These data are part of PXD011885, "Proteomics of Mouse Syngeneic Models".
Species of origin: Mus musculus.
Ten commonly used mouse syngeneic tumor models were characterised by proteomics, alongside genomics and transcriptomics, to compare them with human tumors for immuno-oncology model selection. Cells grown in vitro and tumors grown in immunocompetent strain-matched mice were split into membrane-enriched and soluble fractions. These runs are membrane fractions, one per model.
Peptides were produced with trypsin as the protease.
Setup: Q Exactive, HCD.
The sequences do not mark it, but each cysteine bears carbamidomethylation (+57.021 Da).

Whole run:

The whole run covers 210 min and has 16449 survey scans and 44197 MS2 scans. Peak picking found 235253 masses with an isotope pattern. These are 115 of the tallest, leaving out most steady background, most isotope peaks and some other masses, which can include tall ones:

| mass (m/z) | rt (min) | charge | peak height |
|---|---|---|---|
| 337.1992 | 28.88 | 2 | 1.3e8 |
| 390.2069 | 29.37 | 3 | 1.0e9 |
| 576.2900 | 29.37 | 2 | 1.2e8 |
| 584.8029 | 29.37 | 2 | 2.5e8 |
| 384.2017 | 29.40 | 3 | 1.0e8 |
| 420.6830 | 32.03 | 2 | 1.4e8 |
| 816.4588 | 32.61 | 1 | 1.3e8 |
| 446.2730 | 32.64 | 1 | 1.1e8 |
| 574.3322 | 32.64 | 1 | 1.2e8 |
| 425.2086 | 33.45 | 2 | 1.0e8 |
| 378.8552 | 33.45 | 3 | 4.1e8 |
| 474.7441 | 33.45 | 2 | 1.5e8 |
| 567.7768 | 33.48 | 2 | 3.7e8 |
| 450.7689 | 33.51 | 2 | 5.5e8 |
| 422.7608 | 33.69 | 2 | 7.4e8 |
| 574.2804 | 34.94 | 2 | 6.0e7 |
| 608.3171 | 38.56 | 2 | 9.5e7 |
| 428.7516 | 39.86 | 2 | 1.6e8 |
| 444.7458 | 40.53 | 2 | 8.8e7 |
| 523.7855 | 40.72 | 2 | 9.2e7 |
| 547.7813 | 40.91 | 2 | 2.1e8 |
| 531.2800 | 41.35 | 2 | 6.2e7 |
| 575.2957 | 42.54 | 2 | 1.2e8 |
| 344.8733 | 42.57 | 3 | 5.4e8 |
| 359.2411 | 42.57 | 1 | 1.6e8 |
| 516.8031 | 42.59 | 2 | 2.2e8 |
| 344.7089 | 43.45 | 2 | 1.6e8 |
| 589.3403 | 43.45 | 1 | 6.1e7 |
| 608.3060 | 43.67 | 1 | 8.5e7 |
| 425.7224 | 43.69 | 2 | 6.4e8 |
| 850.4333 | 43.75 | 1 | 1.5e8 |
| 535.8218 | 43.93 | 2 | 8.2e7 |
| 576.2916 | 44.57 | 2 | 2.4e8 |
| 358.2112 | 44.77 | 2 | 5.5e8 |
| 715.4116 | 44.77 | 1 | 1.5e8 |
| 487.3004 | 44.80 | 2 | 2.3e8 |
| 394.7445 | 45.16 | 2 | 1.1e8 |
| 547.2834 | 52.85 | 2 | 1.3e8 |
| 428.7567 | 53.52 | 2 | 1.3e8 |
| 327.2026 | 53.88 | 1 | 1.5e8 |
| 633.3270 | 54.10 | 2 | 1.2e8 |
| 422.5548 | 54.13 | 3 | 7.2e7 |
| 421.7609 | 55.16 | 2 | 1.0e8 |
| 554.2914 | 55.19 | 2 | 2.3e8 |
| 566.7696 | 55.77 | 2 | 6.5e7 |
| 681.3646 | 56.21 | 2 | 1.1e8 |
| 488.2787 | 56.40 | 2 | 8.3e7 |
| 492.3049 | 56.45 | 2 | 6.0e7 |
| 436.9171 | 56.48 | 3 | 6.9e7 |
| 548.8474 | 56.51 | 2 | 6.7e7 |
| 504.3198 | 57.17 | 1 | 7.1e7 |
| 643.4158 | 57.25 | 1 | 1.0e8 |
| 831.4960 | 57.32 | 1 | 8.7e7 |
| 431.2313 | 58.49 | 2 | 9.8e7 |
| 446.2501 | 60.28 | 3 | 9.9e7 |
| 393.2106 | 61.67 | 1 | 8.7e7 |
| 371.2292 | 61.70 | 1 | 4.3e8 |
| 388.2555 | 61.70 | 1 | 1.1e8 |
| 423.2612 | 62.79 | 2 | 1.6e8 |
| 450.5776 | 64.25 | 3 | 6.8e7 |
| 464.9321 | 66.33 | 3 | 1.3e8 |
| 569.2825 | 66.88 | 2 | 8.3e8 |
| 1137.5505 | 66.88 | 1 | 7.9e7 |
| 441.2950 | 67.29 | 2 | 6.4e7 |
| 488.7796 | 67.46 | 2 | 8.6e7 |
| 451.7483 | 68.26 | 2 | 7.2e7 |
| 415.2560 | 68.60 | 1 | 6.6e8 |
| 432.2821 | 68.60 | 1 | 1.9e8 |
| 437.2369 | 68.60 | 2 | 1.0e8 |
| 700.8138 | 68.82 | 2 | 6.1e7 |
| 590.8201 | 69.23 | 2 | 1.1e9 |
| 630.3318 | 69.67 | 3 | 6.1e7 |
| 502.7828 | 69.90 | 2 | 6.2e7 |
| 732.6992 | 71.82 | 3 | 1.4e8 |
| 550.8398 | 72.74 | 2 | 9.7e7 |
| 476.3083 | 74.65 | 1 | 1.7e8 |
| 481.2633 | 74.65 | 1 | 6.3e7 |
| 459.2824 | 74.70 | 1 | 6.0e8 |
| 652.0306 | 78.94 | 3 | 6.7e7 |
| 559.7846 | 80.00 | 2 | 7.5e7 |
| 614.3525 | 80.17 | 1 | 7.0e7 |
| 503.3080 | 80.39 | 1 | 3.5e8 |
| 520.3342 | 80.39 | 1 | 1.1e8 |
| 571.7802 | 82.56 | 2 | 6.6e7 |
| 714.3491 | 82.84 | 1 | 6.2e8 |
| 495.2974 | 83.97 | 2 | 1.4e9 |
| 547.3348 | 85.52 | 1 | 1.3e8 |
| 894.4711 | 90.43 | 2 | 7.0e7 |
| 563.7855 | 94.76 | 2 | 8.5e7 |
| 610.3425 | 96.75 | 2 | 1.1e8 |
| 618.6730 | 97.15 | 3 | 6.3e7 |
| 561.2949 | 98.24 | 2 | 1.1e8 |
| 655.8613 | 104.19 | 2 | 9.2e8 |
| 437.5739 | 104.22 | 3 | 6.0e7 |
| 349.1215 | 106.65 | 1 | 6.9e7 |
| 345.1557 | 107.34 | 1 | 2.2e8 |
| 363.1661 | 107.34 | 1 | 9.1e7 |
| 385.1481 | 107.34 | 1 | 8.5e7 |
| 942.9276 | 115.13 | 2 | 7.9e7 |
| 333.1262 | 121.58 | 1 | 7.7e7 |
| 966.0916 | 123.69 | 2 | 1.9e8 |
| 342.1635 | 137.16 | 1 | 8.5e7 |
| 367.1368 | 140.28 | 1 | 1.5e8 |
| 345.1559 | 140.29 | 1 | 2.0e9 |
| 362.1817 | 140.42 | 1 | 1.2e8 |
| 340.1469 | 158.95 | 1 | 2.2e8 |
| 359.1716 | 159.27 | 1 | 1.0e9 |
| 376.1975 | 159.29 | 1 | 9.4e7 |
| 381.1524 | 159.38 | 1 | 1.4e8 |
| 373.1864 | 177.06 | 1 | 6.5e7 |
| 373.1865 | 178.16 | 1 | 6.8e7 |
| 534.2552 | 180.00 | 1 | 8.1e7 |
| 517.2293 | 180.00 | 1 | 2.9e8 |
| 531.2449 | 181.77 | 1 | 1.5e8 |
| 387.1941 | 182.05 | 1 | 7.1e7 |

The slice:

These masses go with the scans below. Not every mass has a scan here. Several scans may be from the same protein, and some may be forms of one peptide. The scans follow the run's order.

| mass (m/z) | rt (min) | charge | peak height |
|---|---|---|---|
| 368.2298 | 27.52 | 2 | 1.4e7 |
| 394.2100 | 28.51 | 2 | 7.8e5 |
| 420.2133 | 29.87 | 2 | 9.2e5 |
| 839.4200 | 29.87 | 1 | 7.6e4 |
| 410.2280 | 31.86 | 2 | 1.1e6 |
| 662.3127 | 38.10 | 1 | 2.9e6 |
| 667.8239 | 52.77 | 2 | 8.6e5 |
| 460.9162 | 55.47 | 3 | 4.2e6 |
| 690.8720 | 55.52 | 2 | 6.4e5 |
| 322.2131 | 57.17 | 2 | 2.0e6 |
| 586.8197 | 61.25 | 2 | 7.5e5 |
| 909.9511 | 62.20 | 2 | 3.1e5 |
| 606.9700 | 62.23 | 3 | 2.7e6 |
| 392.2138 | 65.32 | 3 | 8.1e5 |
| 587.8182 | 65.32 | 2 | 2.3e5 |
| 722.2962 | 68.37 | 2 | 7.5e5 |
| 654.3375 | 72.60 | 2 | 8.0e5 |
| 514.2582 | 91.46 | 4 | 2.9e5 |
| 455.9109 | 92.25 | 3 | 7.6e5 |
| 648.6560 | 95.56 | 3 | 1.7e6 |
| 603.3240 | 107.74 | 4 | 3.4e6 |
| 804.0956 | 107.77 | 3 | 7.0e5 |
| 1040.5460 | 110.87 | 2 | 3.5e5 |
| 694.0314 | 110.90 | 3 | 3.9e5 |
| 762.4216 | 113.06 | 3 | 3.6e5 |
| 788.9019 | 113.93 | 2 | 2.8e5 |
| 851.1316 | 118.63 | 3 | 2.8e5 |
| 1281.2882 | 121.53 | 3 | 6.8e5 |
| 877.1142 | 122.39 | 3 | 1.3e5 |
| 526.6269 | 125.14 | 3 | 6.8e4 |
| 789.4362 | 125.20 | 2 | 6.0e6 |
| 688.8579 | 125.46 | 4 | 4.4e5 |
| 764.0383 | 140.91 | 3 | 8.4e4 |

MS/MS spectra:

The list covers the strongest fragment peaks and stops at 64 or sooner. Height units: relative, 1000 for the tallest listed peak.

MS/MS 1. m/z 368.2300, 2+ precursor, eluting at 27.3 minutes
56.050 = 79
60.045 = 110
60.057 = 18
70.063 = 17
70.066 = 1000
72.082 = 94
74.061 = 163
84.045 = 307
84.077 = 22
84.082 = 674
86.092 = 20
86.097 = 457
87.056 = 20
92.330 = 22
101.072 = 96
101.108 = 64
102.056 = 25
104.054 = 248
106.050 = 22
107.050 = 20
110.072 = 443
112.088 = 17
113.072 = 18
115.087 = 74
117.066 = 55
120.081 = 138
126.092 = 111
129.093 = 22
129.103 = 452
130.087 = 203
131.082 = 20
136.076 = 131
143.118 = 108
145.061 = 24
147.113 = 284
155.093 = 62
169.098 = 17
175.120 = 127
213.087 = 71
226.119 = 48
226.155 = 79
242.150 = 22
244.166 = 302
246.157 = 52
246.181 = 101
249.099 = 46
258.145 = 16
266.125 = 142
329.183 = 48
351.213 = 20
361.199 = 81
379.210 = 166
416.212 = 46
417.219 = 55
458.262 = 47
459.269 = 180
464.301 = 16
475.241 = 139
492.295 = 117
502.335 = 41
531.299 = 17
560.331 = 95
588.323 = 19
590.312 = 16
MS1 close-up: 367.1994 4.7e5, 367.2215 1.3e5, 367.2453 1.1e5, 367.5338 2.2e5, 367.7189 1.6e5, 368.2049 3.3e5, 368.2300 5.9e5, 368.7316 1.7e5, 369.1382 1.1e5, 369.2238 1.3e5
Match: no peptide assigned

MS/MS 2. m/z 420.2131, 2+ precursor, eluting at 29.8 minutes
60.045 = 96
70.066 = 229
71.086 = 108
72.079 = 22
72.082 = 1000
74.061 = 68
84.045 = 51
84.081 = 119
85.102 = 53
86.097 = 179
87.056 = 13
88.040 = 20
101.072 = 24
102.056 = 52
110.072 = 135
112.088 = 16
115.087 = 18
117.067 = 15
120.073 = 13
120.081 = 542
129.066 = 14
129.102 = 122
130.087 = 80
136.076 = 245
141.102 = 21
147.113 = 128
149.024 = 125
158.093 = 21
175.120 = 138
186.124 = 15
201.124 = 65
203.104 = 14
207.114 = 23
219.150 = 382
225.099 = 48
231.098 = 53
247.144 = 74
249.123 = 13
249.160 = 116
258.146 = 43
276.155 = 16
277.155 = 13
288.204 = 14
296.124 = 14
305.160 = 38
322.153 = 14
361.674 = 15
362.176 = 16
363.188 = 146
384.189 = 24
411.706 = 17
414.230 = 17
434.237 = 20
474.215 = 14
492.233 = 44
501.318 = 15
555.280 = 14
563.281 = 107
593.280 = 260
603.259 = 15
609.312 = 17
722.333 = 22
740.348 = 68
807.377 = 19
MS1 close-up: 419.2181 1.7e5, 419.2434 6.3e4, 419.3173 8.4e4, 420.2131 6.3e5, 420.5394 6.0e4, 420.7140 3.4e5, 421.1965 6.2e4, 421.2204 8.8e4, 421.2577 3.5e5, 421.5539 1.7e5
Match: VFTESEK
Confidence: 99%
From: Semaphorin-4B (Sema4b, Q62179)
Peaks accounted for: [(72.082, "imm V"), (120.081, "imm F"), (219.150, "a2"), (593.280, "y5"), (363.188, "y3"), (147.113, "y1"), (129.102, "y1-H2O"), (84.081, "imm K-NH3"), (60.045, "imm S"), (130.087, "y1-NH3"), (247.144, "b2"), (74.061, "imm T"), (740.348, "y6"), (231.098, "internal TE"), (102.056, "imm E"), (84.045, "imm E-H2O"), (492.233, "y4"), (258.146, "y2-H2O"), (722.333, "y6-H2O"), (276.155, "y2"), (361.674, "y6-H2O^2"), (474.215, "y4-H2O"), (203.104, "internal TE-CO"), (249.123, "internal FT")]

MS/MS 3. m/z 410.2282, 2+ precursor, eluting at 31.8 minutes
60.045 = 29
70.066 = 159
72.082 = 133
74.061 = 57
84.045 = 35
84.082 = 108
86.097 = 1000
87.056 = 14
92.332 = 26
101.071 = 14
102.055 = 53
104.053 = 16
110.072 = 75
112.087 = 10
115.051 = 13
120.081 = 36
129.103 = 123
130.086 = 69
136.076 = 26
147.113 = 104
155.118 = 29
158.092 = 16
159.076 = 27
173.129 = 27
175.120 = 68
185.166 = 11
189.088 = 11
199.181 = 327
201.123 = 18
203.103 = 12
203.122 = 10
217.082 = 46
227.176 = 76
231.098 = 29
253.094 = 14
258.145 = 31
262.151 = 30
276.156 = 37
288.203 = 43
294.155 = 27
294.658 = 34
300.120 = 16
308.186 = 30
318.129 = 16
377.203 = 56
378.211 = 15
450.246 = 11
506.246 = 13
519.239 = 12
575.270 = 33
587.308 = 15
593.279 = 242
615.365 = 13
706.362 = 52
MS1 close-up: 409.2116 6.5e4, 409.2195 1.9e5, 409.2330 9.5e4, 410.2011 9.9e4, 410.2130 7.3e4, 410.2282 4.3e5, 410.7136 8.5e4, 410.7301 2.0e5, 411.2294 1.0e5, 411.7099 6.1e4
Match: LLSETEK
Confidence: 99%
From: A-kinase anchor protein 9 (Akap9, Q70FJ1) (or a close relative)
Peaks accounted for: [(86.097, "imm L/I"), (199.181, "a2"), (593.279, "y5"), (129.103, "y1-H2O"), (84.082, "imm K-NH3"), (147.113, "y1"), (227.176, "b2"), (130.086, "y1-NH3"), (74.061, "imm T"), (377.203, "y3"), (102.055, "imm E"), (706.362, "y6"), (217.082, "internal SE"), (276.156, "y2"), (84.045, "imm E-H2O"), (575.270, "y5-H2O"), (258.145, "y2-H2O"), (60.045, "imm S"), (231.098, "internal ET"), (173.129, "internal LS-CO"), (201.123, "internal LS"), (318.129, "internal SET"), (300.120, "internal SET-H2O"), (506.246, "y4"), (203.103, "internal ET-CO"), (189.088, "internal SE-CO")]

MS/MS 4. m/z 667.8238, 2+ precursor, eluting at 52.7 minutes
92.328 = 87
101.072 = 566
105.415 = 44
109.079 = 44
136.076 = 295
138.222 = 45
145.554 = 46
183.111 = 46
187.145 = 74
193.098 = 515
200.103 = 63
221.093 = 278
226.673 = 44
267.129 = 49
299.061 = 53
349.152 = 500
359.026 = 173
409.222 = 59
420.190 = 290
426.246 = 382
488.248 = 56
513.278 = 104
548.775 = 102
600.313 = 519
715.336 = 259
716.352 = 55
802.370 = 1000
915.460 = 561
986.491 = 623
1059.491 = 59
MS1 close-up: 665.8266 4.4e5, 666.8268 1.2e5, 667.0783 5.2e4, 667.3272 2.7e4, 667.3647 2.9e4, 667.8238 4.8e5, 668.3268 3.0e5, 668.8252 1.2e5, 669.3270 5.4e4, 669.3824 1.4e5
Match: GYQALSDSSPGPR
Confidence: 99%
From: Semaphorin-4B (Sema4b, Q62179)
Peaks accounted for: [(802.370, "y8"), (986.491, "y10"), (101.072, "imm Q"), (915.460, "y9"), (600.313, "y6"), (193.098, "a2"), (349.152, "b3"), (426.246, "y4"), (136.076, "imm Y"), (420.190, "b4"), (221.093, "b2"), (715.336, "y7"), (513.278, "y5"), (548.775, "y11-H2O^2"), (200.103, "internal QA"), (409.222, "y4-NH3")]

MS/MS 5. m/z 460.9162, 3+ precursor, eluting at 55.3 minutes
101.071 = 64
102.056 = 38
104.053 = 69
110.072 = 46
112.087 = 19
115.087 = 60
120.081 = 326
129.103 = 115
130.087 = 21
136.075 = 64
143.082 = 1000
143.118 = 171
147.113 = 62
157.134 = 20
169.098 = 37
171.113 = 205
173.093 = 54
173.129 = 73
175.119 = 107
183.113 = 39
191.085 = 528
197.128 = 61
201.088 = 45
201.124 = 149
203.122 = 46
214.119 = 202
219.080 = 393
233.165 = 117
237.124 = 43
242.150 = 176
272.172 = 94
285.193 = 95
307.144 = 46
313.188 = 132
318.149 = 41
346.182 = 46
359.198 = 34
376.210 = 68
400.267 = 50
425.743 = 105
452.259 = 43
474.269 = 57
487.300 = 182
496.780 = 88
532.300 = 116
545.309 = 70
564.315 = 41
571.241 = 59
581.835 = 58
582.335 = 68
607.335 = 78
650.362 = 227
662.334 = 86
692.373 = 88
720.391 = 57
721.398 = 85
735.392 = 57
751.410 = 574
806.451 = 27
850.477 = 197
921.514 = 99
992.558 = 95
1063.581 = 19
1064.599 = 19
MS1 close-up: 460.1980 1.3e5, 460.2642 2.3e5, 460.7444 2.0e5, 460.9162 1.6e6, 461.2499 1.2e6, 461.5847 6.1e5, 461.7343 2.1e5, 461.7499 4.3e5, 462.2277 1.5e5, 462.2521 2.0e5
Match: SMVAAAVTYSKPR
Confidence: 99%
From: ATP synthase F(0) complex subunit g, mitochondrial (Atp5mg, Q9CPQ8)
Peaks accounted for: [(143.082, "internal AA"), (751.410, "y6"), (191.085, "a2"), (219.080, "b2"), (650.362, "y5"), (171.113, "internal VA"), (214.119, "internal AAA"), (850.477, "y7"), (487.300, "y4"), (242.150, "internal VAA"), (143.118, "internal VA-CO"), (201.124, "internal VT"), (313.188, "internal SKP"), (532.300, "y10^2"), (175.119, "y1"), (425.743, "y7^2"), (921.514, "y8"), (992.558, "y9"), (272.172, "y2"), (496.780, "y9^2"), (173.129, "internal VT-CO"), (104.053, "imm M"), (376.210, "y6^2"), (582.335, "y11^2+i"), (136.075, "imm Y"), (115.087, "internal AA-CO"), (581.835, "y11^2"), (400.267, "y3"), (452.259, "y8-H2O^2"), (318.149, "b3"), (183.113, "internal VT-H2O"), (112.087, "imm R-NH3")]

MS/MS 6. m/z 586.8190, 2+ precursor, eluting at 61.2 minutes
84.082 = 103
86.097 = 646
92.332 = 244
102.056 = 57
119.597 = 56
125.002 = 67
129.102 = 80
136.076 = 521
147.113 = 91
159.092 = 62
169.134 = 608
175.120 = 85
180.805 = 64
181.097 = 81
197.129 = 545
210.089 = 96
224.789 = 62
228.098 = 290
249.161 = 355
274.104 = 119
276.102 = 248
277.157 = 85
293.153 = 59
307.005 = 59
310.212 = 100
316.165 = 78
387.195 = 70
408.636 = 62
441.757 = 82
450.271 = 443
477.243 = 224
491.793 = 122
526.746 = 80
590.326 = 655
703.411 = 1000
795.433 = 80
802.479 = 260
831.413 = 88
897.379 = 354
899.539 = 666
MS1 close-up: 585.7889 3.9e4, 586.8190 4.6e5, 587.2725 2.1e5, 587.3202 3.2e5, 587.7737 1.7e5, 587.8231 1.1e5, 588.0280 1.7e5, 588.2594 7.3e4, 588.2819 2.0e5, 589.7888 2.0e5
Match: DGTPVIINTSR
Confidence: 99%
From: Semaphorin-4B (Sema4b, Q62179)
Peaks accounted for: [(703.411, "y6"), (899.539, "y8"), (590.326, "y5"), (86.097, "imm L/I"), (169.134, "internal PV-CO"), (197.129, "internal PV"), (450.271, "y8^2"), (802.479, "y7"), (477.243, "y4"), (491.793, "y9-H2O^2"), (274.104, "b3"), (310.212, "internal PVI"), (175.120, "y1"), (441.757, "y8-NH3^2")]

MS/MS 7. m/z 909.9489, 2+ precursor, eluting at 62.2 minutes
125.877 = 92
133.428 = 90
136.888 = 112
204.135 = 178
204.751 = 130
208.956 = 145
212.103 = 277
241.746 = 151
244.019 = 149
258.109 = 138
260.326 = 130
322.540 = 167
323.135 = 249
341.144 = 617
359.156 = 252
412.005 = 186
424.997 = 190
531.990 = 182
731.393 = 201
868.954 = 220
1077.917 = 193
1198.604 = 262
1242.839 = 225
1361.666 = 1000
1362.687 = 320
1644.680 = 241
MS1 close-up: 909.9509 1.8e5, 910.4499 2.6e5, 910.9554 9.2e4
Match: EGATVYATGTHALVEDGK
Confidence: 90%
From: Pyrroline-5-carboxylate reductase 2 (Pycr2, Q922Q4)
Peaks accounted for: [(1361.666, "y13"), (341.144, "b4-H2O"), (1198.604, "y12"), (359.156, "b4"), (731.393, "y7"), (204.135, "y2"), (258.109, "b3")]

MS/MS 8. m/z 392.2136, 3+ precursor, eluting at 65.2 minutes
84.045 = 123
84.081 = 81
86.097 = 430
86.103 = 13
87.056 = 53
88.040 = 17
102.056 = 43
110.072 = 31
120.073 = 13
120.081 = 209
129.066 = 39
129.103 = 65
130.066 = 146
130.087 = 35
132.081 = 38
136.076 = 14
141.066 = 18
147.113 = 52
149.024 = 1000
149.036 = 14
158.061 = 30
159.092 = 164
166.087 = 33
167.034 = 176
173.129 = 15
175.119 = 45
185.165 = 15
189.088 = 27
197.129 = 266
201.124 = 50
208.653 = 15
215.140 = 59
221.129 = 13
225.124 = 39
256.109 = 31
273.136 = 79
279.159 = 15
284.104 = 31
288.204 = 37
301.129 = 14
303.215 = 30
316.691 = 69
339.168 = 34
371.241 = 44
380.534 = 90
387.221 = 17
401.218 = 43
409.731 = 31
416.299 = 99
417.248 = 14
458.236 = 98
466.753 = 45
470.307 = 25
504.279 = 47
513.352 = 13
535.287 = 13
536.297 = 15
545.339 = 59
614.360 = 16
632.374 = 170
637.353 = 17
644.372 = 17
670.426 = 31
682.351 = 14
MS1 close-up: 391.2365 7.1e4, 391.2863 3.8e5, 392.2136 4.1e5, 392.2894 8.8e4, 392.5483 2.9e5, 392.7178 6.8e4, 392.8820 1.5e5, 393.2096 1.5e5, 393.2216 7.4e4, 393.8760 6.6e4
Match: ELNWSELRK
Confidence: 99%
From: Glycerol-3-phosphate dehydrogenase, mitochondrial (Gpd2, Q64521)
Peaks accounted for: [(86.097, "imm L/I"), (632.374, "y5"), (159.092, "imm W"), (84.045, "imm E-H2O"), (416.299, "y3"), (458.236, "y7-NH3^2"), (84.081, "imm K-NH3"), (316.691, "y5^2"), (129.103, "y1-H2O"), (215.140, "a2"), (545.339, "y4"), (87.056, "imm N"), (147.113, "y1"), (466.753, "y7^2"), (102.056, "a1"), (401.218, "y6-NH3^2"), (225.124, "b2-H2O"), (130.087, "y1-NH3"), (339.168, "b3-H2O"), (409.731, "y6^2"), (303.215, "y2"), (614.360, "y5-H2O"), (208.653, "y3^2")]

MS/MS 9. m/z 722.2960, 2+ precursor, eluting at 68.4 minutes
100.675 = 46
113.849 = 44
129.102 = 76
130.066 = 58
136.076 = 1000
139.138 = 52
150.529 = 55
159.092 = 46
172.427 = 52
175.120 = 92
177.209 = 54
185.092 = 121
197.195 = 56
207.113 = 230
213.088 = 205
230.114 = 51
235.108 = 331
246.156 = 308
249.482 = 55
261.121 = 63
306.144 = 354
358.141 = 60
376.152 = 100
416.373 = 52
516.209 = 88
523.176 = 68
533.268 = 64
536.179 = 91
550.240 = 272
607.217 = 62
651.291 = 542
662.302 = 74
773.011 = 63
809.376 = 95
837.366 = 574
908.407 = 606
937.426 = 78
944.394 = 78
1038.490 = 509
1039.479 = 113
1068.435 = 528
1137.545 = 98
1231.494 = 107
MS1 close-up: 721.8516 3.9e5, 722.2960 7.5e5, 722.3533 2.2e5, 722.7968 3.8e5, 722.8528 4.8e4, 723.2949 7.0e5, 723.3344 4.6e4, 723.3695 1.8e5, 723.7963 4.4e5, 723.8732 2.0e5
Match: DPYCAWTGSACR
Confidence: 99%
From: Semaphorin-4B (Sema4b, Q62179)
Peaks accounted for: [(136.076, "imm Y"), (908.407, "y8"), (837.366, "y7"), (651.291, "y6"), (1068.435, "y9"), (550.240, "y5"), (213.088, "b2"), (185.092, "a2"), (1231.494, "y10"), (376.152, "b3"), (175.120, "y1"), (536.179, "b4"), (261.121, "internal PY"), (607.217, "b5"), (358.141, "b3-H2O"), (159.092, "imm W")]

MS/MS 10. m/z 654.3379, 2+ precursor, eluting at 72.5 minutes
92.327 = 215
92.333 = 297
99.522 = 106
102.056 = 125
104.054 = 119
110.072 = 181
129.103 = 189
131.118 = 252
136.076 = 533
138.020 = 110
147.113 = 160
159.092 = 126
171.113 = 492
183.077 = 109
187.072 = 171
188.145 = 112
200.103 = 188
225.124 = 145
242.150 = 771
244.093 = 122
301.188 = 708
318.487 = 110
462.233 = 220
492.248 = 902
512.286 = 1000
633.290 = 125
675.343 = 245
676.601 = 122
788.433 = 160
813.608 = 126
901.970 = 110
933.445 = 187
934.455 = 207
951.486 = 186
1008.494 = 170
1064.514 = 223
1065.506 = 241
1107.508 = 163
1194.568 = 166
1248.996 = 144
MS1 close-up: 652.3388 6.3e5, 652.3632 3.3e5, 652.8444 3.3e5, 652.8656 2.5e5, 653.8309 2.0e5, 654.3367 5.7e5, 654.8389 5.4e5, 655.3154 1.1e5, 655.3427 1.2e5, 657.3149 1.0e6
Match: IGEGYLYPNPGK
Confidence: 99%
From: Gap junction beta-5 protein (Gjb5, Q02739)
Peaks accounted for: [(512.286, "y5"), (301.188, "y3"), (136.076, "imm Y"), (171.113, "b2"), (675.343, "y6"), (934.455, "y8-NH3"), (129.103, "y1-H2O"), (951.486, "y8"), (1194.568, "y11"), (147.113, "y1"), (788.433, "y7"), (102.056, "imm E"), (244.093, "internal GEG")]

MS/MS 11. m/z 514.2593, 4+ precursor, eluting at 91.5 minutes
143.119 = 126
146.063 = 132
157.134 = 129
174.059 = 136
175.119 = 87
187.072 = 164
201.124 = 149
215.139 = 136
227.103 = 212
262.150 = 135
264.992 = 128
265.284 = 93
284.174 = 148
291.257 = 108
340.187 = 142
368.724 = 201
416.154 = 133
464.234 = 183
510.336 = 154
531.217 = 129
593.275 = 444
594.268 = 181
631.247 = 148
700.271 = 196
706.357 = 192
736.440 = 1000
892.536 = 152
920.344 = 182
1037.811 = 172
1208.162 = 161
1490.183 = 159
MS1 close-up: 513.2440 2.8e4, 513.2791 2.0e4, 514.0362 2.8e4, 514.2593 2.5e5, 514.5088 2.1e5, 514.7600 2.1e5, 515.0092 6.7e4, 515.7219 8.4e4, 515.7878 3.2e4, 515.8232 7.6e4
Match: DYHNTSMALEGVPELLHK
Confidence: 90%
From: Ankyrin repeat domain-containing protein 13A (Ankrd13a, Q80UP5)
Peaks accounted for: [(736.440, "y6"), (368.724, "y6^2"), (700.271, "b6-H2O"), (920.344, "b8"), (510.336, "y4"), (892.536, "y8"), (631.247, "b5"), (284.174, "y2"), (340.187, "internal PEL"), (416.154, "b3")]

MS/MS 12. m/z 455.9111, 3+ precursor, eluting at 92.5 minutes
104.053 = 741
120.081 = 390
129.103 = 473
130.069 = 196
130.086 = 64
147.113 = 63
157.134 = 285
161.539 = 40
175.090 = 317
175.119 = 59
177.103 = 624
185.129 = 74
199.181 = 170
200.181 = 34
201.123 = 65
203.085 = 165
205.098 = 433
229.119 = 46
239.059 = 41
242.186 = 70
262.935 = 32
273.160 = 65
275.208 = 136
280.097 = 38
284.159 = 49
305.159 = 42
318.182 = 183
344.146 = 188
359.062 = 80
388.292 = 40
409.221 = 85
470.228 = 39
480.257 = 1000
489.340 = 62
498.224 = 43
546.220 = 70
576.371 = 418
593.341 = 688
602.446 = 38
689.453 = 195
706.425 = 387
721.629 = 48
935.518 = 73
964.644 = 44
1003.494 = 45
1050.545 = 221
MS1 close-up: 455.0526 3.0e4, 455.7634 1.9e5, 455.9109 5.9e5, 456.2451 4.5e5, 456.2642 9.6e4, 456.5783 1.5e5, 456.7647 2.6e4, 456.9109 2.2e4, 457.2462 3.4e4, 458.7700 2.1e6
Match: MALDDMISTLKK
Confidence: 99%
From: T-complex protein 1 subunit gamma (Cct3, P80318)
Peaks accounted for: [(104.053, "imm M"), (129.103, "y1-H2O"), (576.371, "y5"), (175.090, "a2"), (1050.545, "y9"), (689.453, "y6"), (344.146, "internal LDD"), (203.085, "b2"), (275.208, "y2"), (935.518, "y8"), (546.220, "b5"), (130.086, "y1-NH3"), (147.113, "y1"), (489.340, "y4"), (388.292, "y3")]

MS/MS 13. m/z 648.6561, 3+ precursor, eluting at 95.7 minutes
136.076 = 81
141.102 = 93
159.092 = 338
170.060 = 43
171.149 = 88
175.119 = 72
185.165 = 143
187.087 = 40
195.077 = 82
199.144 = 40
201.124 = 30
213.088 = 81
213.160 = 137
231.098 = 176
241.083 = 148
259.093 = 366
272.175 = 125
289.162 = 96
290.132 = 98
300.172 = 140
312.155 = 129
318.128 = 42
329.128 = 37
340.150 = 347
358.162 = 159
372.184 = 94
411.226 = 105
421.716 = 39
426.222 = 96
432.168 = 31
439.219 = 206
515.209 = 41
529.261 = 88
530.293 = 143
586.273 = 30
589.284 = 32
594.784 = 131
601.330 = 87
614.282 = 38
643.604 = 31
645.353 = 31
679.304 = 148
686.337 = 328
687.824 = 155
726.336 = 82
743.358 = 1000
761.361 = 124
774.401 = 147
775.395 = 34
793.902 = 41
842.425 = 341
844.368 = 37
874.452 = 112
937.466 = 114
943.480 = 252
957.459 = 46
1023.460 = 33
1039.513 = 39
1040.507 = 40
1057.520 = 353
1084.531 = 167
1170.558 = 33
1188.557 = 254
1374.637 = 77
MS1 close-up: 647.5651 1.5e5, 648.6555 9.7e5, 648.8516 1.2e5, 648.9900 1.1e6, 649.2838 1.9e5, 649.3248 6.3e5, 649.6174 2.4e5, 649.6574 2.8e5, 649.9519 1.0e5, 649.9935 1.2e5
Match: EEVVLWMNTVGPYHNR
Confidence: 99%
From: Transmembrane 9 superfamily member 3 (Tm9sf3, Q9ET30)
Peaks accounted for: [(743.358, "y6"), (259.093, "b2"), (1057.520, "y9"), (340.150, "b3-H2O"), (842.425, "y7"), (159.092, "imm W"), (686.337, "y5"), (1188.557, "y10"), (943.480, "y8"), (439.219, "b4-H2O"), (231.098, "a2"), (358.162, "b3"), (687.824, "y11^2"), (241.083, "b2-H2O"), (679.304, "y11-NH3^2"), (185.165, "internal VL-CO"), (300.172, "internal LW"), (213.160, "internal VL"), (594.784, "y10^2"), (272.175, "internal LW-CO"), (290.132, "internal WM-CO"), (426.222, "y3"), (289.162, "y2"), (372.184, "y6^2"), (171.149, "internal VV-CO"), (529.261, "y9^2"), (726.336, "y6-NH3"), (136.076, "imm Y"), (1374.637, "y11"), (175.119, "y1"), (318.128, "internal WM"), (793.902, "y13^2"), (1040.507, "y9-H2O+i"), (199.144, "internal VV"), (1039.513, "y9-H2O"), (421.716, "y7^2"), (1170.558, "y10-H2O"), (589.284, "y4"), (432.168, "internal WMN"), (586.273, "y10-NH3^2"), (201.124, "internal TV")]

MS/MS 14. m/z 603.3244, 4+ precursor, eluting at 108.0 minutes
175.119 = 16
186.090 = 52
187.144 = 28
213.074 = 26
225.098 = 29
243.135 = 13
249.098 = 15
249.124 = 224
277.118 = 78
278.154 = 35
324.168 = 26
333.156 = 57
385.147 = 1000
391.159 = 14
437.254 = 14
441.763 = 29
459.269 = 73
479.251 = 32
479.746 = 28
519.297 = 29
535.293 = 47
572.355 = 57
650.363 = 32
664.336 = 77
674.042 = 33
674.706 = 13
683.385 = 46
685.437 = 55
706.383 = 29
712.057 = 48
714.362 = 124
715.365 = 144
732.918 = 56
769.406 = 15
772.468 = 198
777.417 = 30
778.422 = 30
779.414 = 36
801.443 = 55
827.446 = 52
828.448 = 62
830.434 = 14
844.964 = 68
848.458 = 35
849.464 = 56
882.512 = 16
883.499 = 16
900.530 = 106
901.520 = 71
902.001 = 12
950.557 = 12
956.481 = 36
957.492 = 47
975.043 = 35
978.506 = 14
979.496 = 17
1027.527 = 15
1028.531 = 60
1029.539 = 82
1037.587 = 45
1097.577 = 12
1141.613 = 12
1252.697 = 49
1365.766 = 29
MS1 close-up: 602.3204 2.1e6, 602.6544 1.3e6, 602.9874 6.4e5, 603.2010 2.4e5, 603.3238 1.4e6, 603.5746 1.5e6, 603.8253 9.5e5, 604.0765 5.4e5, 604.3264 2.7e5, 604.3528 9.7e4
Match: FENAFLSHVISQHQSLLGNIR
Confidence: 99%
From: ATP synthase F(1) complex subunit alpha, mitochondrial (Atp5f1a, Q03265)
Peaks accounted for: [(249.124, "a2"), (772.468, "y7"), (900.530, "y8"), (277.118, "b2"), (459.269, "y4"), (844.964, "y15^2"), (572.355, "y5"), (333.156, "internal NAF"), (732.918, "y13^2"), (801.443, "y14^2"), (685.437, "y6"), (712.057, "y19^3"), (683.385, "y12^2"), (1037.587, "y9"), (975.043, "y17^2"), (674.042, "y18^3"), (650.363, "y17^3"), (519.297, "y9^2"), (441.763, "y8-H2O^2"), (1365.766, "y12"), (324.168, "internal SHV"), (882.512, "y8-H2O"), (883.499, "y8-NH3"), (175.119, "y1"), (391.159, "b3"), (437.254, "internal LSHV")]
Likely interfering peptide: TIRPMDIEAIEASVMK, charge 3, m/z 601.99; its peaks: y2 278.154, y5 535.293, y6 664.336, b6 714.362, y7 777.417, b7 827.446, y8 848.458, b9 1027.527

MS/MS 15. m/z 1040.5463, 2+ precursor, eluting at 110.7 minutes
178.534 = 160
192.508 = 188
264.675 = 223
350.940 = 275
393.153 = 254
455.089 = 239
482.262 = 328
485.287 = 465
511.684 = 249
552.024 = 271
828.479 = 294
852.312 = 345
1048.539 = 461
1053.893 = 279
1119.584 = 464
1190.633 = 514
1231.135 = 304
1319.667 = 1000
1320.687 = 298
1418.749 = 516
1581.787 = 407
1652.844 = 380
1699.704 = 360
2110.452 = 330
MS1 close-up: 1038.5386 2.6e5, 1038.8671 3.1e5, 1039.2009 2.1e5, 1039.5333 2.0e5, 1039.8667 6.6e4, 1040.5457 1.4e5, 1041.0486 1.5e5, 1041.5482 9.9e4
Match: QVSLAYVEAAGYLTEPVNR
Confidence: 90%
From: Glycerol-3-phosphate dehydrogenase, mitochondrial (Gpd2, Q64521)
Peaks accounted for: [(1319.667, "y12"), (1418.749, "y13"), (1190.633, "y11"), (485.287, "y4"), (1119.584, "y10"), (1048.539, "y9"), (1581.787, "y14"), (1652.844, "y15"), (482.262, "b5-NH3"), (828.479, "y7")]

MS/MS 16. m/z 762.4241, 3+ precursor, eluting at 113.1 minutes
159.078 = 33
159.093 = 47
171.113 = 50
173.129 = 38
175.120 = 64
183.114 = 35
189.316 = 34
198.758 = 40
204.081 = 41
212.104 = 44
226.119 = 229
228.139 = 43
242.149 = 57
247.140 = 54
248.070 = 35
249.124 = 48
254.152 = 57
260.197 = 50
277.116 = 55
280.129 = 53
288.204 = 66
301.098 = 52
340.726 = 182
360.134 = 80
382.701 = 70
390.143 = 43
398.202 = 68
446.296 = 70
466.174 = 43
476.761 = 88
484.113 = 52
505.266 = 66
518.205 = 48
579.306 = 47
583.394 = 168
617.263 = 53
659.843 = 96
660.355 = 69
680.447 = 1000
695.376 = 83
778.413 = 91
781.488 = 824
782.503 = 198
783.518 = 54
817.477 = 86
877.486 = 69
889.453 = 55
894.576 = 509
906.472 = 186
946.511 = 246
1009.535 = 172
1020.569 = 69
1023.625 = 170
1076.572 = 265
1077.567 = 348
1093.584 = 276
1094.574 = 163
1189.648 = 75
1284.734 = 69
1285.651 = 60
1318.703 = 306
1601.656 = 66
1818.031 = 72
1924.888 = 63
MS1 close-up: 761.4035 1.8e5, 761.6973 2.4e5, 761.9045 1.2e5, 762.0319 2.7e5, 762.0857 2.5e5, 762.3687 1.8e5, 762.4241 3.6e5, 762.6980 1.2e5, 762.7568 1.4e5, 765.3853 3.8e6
Match: no peptide assigned
Part of the spectrum fits: GTCAQVCSTPQFEELESVLK, charge 3, m/z 761.70; its peaks: b2 159.078, y2 260.197, b4 390.143, y4 446.296, b5 518.205, y8 946.511, y9 1093.584

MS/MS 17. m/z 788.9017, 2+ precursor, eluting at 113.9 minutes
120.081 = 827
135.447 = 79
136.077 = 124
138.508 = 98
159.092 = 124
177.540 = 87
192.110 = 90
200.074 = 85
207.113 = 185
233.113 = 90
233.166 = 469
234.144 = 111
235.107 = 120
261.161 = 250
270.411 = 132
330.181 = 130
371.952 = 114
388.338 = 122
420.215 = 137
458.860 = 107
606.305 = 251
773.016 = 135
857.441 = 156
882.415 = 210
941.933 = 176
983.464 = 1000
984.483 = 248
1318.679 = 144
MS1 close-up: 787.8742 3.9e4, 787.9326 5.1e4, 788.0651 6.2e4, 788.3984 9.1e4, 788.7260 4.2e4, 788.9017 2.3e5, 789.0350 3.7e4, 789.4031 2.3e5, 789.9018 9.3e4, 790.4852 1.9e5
Match: LFSFVTFESVGESK
Confidence: 90%
From: Exportin-5 (Xpo5, Q924C1)
Peaks accounted for: [(983.464, "y9"), (120.081, "imm F"), (233.166, "a2"), (606.305, "y6"), (261.161, "b2"), (882.415, "y8"), (207.113, "internal FS-CO"), (420.215, "y4"), (330.181, "b3-H2O"), (235.107, "internal FS"), (234.144, "y2")]

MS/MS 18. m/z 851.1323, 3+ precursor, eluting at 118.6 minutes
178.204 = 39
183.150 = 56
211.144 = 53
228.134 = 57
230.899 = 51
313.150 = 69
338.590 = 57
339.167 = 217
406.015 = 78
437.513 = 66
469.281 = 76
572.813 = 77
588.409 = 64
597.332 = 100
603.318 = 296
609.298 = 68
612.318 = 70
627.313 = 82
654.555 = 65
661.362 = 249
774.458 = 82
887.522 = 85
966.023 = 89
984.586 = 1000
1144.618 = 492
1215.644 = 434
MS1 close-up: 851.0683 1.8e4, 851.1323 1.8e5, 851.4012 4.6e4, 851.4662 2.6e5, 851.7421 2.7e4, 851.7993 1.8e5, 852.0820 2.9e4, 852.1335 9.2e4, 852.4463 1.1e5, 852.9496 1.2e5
Match: QVQIQPNTVNTLACPLLSNLATR
Confidence: 90%
From: Semaphorin-4B (Sema4b, Q62179)
Peaks accounted for: [(984.586, "y9"), (1144.618, "y10"), (1215.644, "y11"), (661.362, "y6"), (339.167, "b3-NH3"), (597.332, "b5"), (887.522, "y8"), (627.313, "internal PNTVNT"), (774.458, "y7"), (572.813, "y10^2"), (469.281, "b4"), (313.150, "internal PNT"), (228.134, "b2"), (183.150, "internal PL-CO"), (211.144, "internal PL")]

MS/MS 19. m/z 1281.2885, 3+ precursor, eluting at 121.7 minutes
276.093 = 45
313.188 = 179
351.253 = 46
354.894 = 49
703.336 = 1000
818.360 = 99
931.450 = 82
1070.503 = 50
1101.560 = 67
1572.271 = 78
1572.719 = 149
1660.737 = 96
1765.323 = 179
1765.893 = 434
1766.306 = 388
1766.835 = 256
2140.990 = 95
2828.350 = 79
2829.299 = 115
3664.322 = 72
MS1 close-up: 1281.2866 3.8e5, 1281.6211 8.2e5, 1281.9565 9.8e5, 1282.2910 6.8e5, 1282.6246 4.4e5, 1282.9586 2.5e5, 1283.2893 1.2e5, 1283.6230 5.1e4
Match: NVVPICQPSAGVHIVMPGYYSPENMGLLDPATSDGR
Confidence: 60%
Runners-up: none of these (40%)
From: Glycerol-3-phosphate dehydrogenase, mitochondrial (Gpd2, Q64521), if the peptide is right
Peaks accounted for: [(703.336, "y7"), (1765.323, "y33^2"), (313.188, "b3"), (1572.719, "y15"), (2829.299, "y27-H2O"), (818.360, "y8"), (931.450, "y9"), (1101.560, "y11"), (1070.503, "y20^2")]

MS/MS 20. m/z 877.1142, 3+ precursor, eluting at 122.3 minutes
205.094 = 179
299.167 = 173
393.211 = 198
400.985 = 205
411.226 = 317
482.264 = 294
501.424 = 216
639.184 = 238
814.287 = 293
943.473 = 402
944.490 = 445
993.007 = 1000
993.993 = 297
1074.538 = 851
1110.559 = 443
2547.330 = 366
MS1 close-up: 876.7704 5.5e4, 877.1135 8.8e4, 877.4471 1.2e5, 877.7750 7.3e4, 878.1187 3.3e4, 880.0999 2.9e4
Match: (pyro)-QVSLAYVEAAGYLTEPVNREPPSR
Confidence: 60%
Runners-up: none of these (40%)
From: Glycerol-3-phosphate dehydrogenase, mitochondrial (Gpd2, Q64521), if the peptide is right
Peaks accounted for: [(993.007, "y18^2"), (1074.538, "y19^2"), (944.490, "b9"), (943.473, "y17^2"), (411.226, "b4"), (482.264, "b5"), (393.211, "b4-H2O")]

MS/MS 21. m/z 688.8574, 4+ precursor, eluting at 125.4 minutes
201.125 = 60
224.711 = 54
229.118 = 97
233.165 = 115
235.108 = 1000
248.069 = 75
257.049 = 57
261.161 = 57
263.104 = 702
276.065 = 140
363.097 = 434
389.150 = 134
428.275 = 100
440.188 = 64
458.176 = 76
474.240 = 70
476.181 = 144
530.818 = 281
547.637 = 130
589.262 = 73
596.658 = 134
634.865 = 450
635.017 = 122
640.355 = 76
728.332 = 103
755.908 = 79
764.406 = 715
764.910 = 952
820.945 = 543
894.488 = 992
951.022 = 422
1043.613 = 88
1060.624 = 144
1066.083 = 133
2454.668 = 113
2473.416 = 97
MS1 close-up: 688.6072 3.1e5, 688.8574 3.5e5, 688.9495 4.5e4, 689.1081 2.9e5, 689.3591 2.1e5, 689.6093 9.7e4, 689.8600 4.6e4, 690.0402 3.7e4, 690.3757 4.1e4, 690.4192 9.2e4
Match: DFLSCDLIFLGSDAHPPLLPDRPR with an M+1 precursor
Confidence: 90%
From: Gap junction beta-5 protein (Gjb5, Q02739)
Peaks accounted for: [(235.108, "a2"), (894.488, "y16^2"), (764.910, "y14^2+i"), (764.406, "y14^2"), (263.104, "b2"), (820.945, "y15^2"), (634.865, "y11^2"), (363.097, "internal SCD"), (951.022, "y17^2"), (530.818, "y9^2"), (476.181, "internal LSCD"), (1060.624, "y9"), (276.065, "internal CD"), (389.150, "internal CDL"), (596.658, "y16^3"), (547.637, "y15^3"), (233.165, "internal FL-CO"), (428.275, "y3"), (229.118, "internal DL"), (1043.613, "y9-NH3"), (640.355, "y5"), (248.069, "internal SC"), (201.125, "internal LS"), (261.161, "internal FL")]

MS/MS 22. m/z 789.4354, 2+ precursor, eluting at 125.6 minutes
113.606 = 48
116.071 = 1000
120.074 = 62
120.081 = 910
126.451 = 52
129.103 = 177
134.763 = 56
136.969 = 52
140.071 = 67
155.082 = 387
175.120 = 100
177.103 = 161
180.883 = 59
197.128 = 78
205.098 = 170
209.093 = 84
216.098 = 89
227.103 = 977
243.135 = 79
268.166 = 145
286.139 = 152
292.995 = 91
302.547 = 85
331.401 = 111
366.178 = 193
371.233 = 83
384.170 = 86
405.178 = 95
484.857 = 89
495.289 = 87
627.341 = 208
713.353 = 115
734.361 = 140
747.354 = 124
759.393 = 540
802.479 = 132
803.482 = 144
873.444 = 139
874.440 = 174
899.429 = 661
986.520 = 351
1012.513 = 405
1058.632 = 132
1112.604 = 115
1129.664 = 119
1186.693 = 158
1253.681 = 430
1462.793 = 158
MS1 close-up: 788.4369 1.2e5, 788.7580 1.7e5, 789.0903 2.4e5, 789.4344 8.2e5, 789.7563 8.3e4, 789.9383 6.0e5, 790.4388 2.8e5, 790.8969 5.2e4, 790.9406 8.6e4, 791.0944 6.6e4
Match: LKEIVTNFLAGFEP
Confidence: 90%
From: ATP synthase F(1) complex subunit alpha, mitochondrial (Atp5f1a, Q03265)
Peaks accounted for: [(116.071, "y1"), (227.103, "y2-H2O"), (120.081, "imm F"), (1462.793, "b13"), (1186.693, "b11"), (1058.632, "b9"), (1129.664, "b10"), (405.178, "internal AGFE"), (371.233, "b3")]
Likely interfering peptide: IDHLSFGELVPGIINPLDGTEK, charge 3, m/z 788.76; its peaks: b3 366.178, y7 759.393, b8 899.429, y9 986.520, b9 1012.513, y12 1253.681

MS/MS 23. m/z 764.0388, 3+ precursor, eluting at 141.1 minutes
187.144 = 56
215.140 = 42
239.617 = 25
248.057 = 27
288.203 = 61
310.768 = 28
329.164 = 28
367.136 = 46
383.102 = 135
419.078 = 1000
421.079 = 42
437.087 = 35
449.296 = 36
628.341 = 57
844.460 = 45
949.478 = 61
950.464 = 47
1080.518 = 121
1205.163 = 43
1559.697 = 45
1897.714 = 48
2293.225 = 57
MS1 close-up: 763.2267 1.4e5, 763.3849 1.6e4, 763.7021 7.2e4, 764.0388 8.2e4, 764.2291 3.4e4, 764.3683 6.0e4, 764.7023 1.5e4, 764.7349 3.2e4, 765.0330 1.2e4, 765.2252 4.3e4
Match: unidentified

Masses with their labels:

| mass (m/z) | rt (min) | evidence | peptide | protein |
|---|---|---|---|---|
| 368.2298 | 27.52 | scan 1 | unknown | - |
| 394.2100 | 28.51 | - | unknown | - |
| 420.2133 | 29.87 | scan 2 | VFTESEK | Sema4b |
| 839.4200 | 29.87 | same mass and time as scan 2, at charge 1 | VFTESEK | Sema4b |
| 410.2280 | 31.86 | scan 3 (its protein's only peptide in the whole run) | LLSETEK | Akap9 (or a close relative) (rests on one peptide) |
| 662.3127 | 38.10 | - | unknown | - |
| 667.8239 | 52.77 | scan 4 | GYQALSDSSPGPR | Sema4b |
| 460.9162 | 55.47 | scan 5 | SMVAAAVTYSKPR | Atp5mg |
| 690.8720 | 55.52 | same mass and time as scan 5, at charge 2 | SMVAAAVTYSKPR | Atp5mg |
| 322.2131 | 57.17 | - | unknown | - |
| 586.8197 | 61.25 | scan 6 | DGTPVIINTSR | Sema4b |
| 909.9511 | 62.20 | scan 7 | EGATVYATGTHALVEDGK | Pycr2 |
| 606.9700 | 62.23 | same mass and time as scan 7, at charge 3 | EGATVYATGTHALVEDGK | Pycr2 |
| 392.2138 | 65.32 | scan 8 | ELNWSELRK | Gpd2 |
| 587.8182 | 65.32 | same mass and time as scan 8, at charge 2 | ELNWSELRK | Gpd2 |
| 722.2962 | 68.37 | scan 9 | DPYCAWTGSACR | Sema4b |
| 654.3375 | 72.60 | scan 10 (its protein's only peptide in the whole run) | IGEGYLYPNPGK | Gjb5 (rests on one peptide) |
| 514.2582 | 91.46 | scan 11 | DYHNTSMALEGVPELLHK | Ankrd13a |
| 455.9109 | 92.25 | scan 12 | MALDDMISTLKK | Cct3 |
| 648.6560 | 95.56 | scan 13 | EEVVLWMNTVGPYHNR | Tm9sf3 |
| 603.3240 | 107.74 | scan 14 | FENAFLSHVISQHQSLLGNIR | Atp5f1a |
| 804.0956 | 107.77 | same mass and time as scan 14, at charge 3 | FENAFLSHVISQHQSLLGNIR | Atp5f1a |
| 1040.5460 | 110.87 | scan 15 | QVSLAYVEAAGYLTEPVNR | Gpd2 |
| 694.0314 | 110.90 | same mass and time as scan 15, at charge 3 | QVSLAYVEAAGYLTEPVNR | Gpd2 |
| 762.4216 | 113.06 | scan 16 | unknown | - |
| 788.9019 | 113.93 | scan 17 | LFSFVTFESVGESK | Xpo5 |
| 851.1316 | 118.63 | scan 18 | QVQIQPNTVNTLACPLLSNLATR | Sema4b |
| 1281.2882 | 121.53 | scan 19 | NVVPICQPSAGVHIVMPGYYSPENMGLLDPATSDGR (uncertain) | Gpd2, if the peptide is right |
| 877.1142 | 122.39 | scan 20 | (pyro)-QVSLAYVEAAGYLTEPVNREPPSR (uncertain) | Gpd2, if the peptide is right |
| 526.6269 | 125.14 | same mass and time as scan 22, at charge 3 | LKEIVTNFLAGFEP | Atp5f1a |
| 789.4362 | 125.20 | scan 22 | LKEIVTNFLAGFEP | Atp5f1a |
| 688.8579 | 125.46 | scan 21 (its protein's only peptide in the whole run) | DFLSCDLIFLGSDAHPPLLPDRPR with an M+1 precursor | Gjb5 (rests on one peptide) |
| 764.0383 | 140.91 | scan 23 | unknown | - |

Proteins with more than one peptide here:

- Scans 2, 4, 6, 9 and 18: 5 peptides of Semaphorin-4B (Sema4b, Q62179). These scans cover residues 527-538, 583-605, 673-683 and 772-791 of its 823 residues.
- Scans 8 and 15: 2 peptides of Glycerol-3-phosphate dehydrogenase, mitochondrial (Gpd2, Q64521). These scans cover residues 34-52 and 580-588 of its 727 residues. Scans 19 and 20 may belong here too.
- Scans 10 and 21: 2 peptides of Gap junction beta-5 protein (Gjb5, Q02739). These scans cover residues 109-120 and 240-263 of its 271 residues.
- Scans 14 and 22: 2 peptides of ATP synthase F(1) complex subunit alpha, mitochondrial (Atp5f1a, Q03265). These scans cover residues 507-527 and 540-553 of its 553 residues.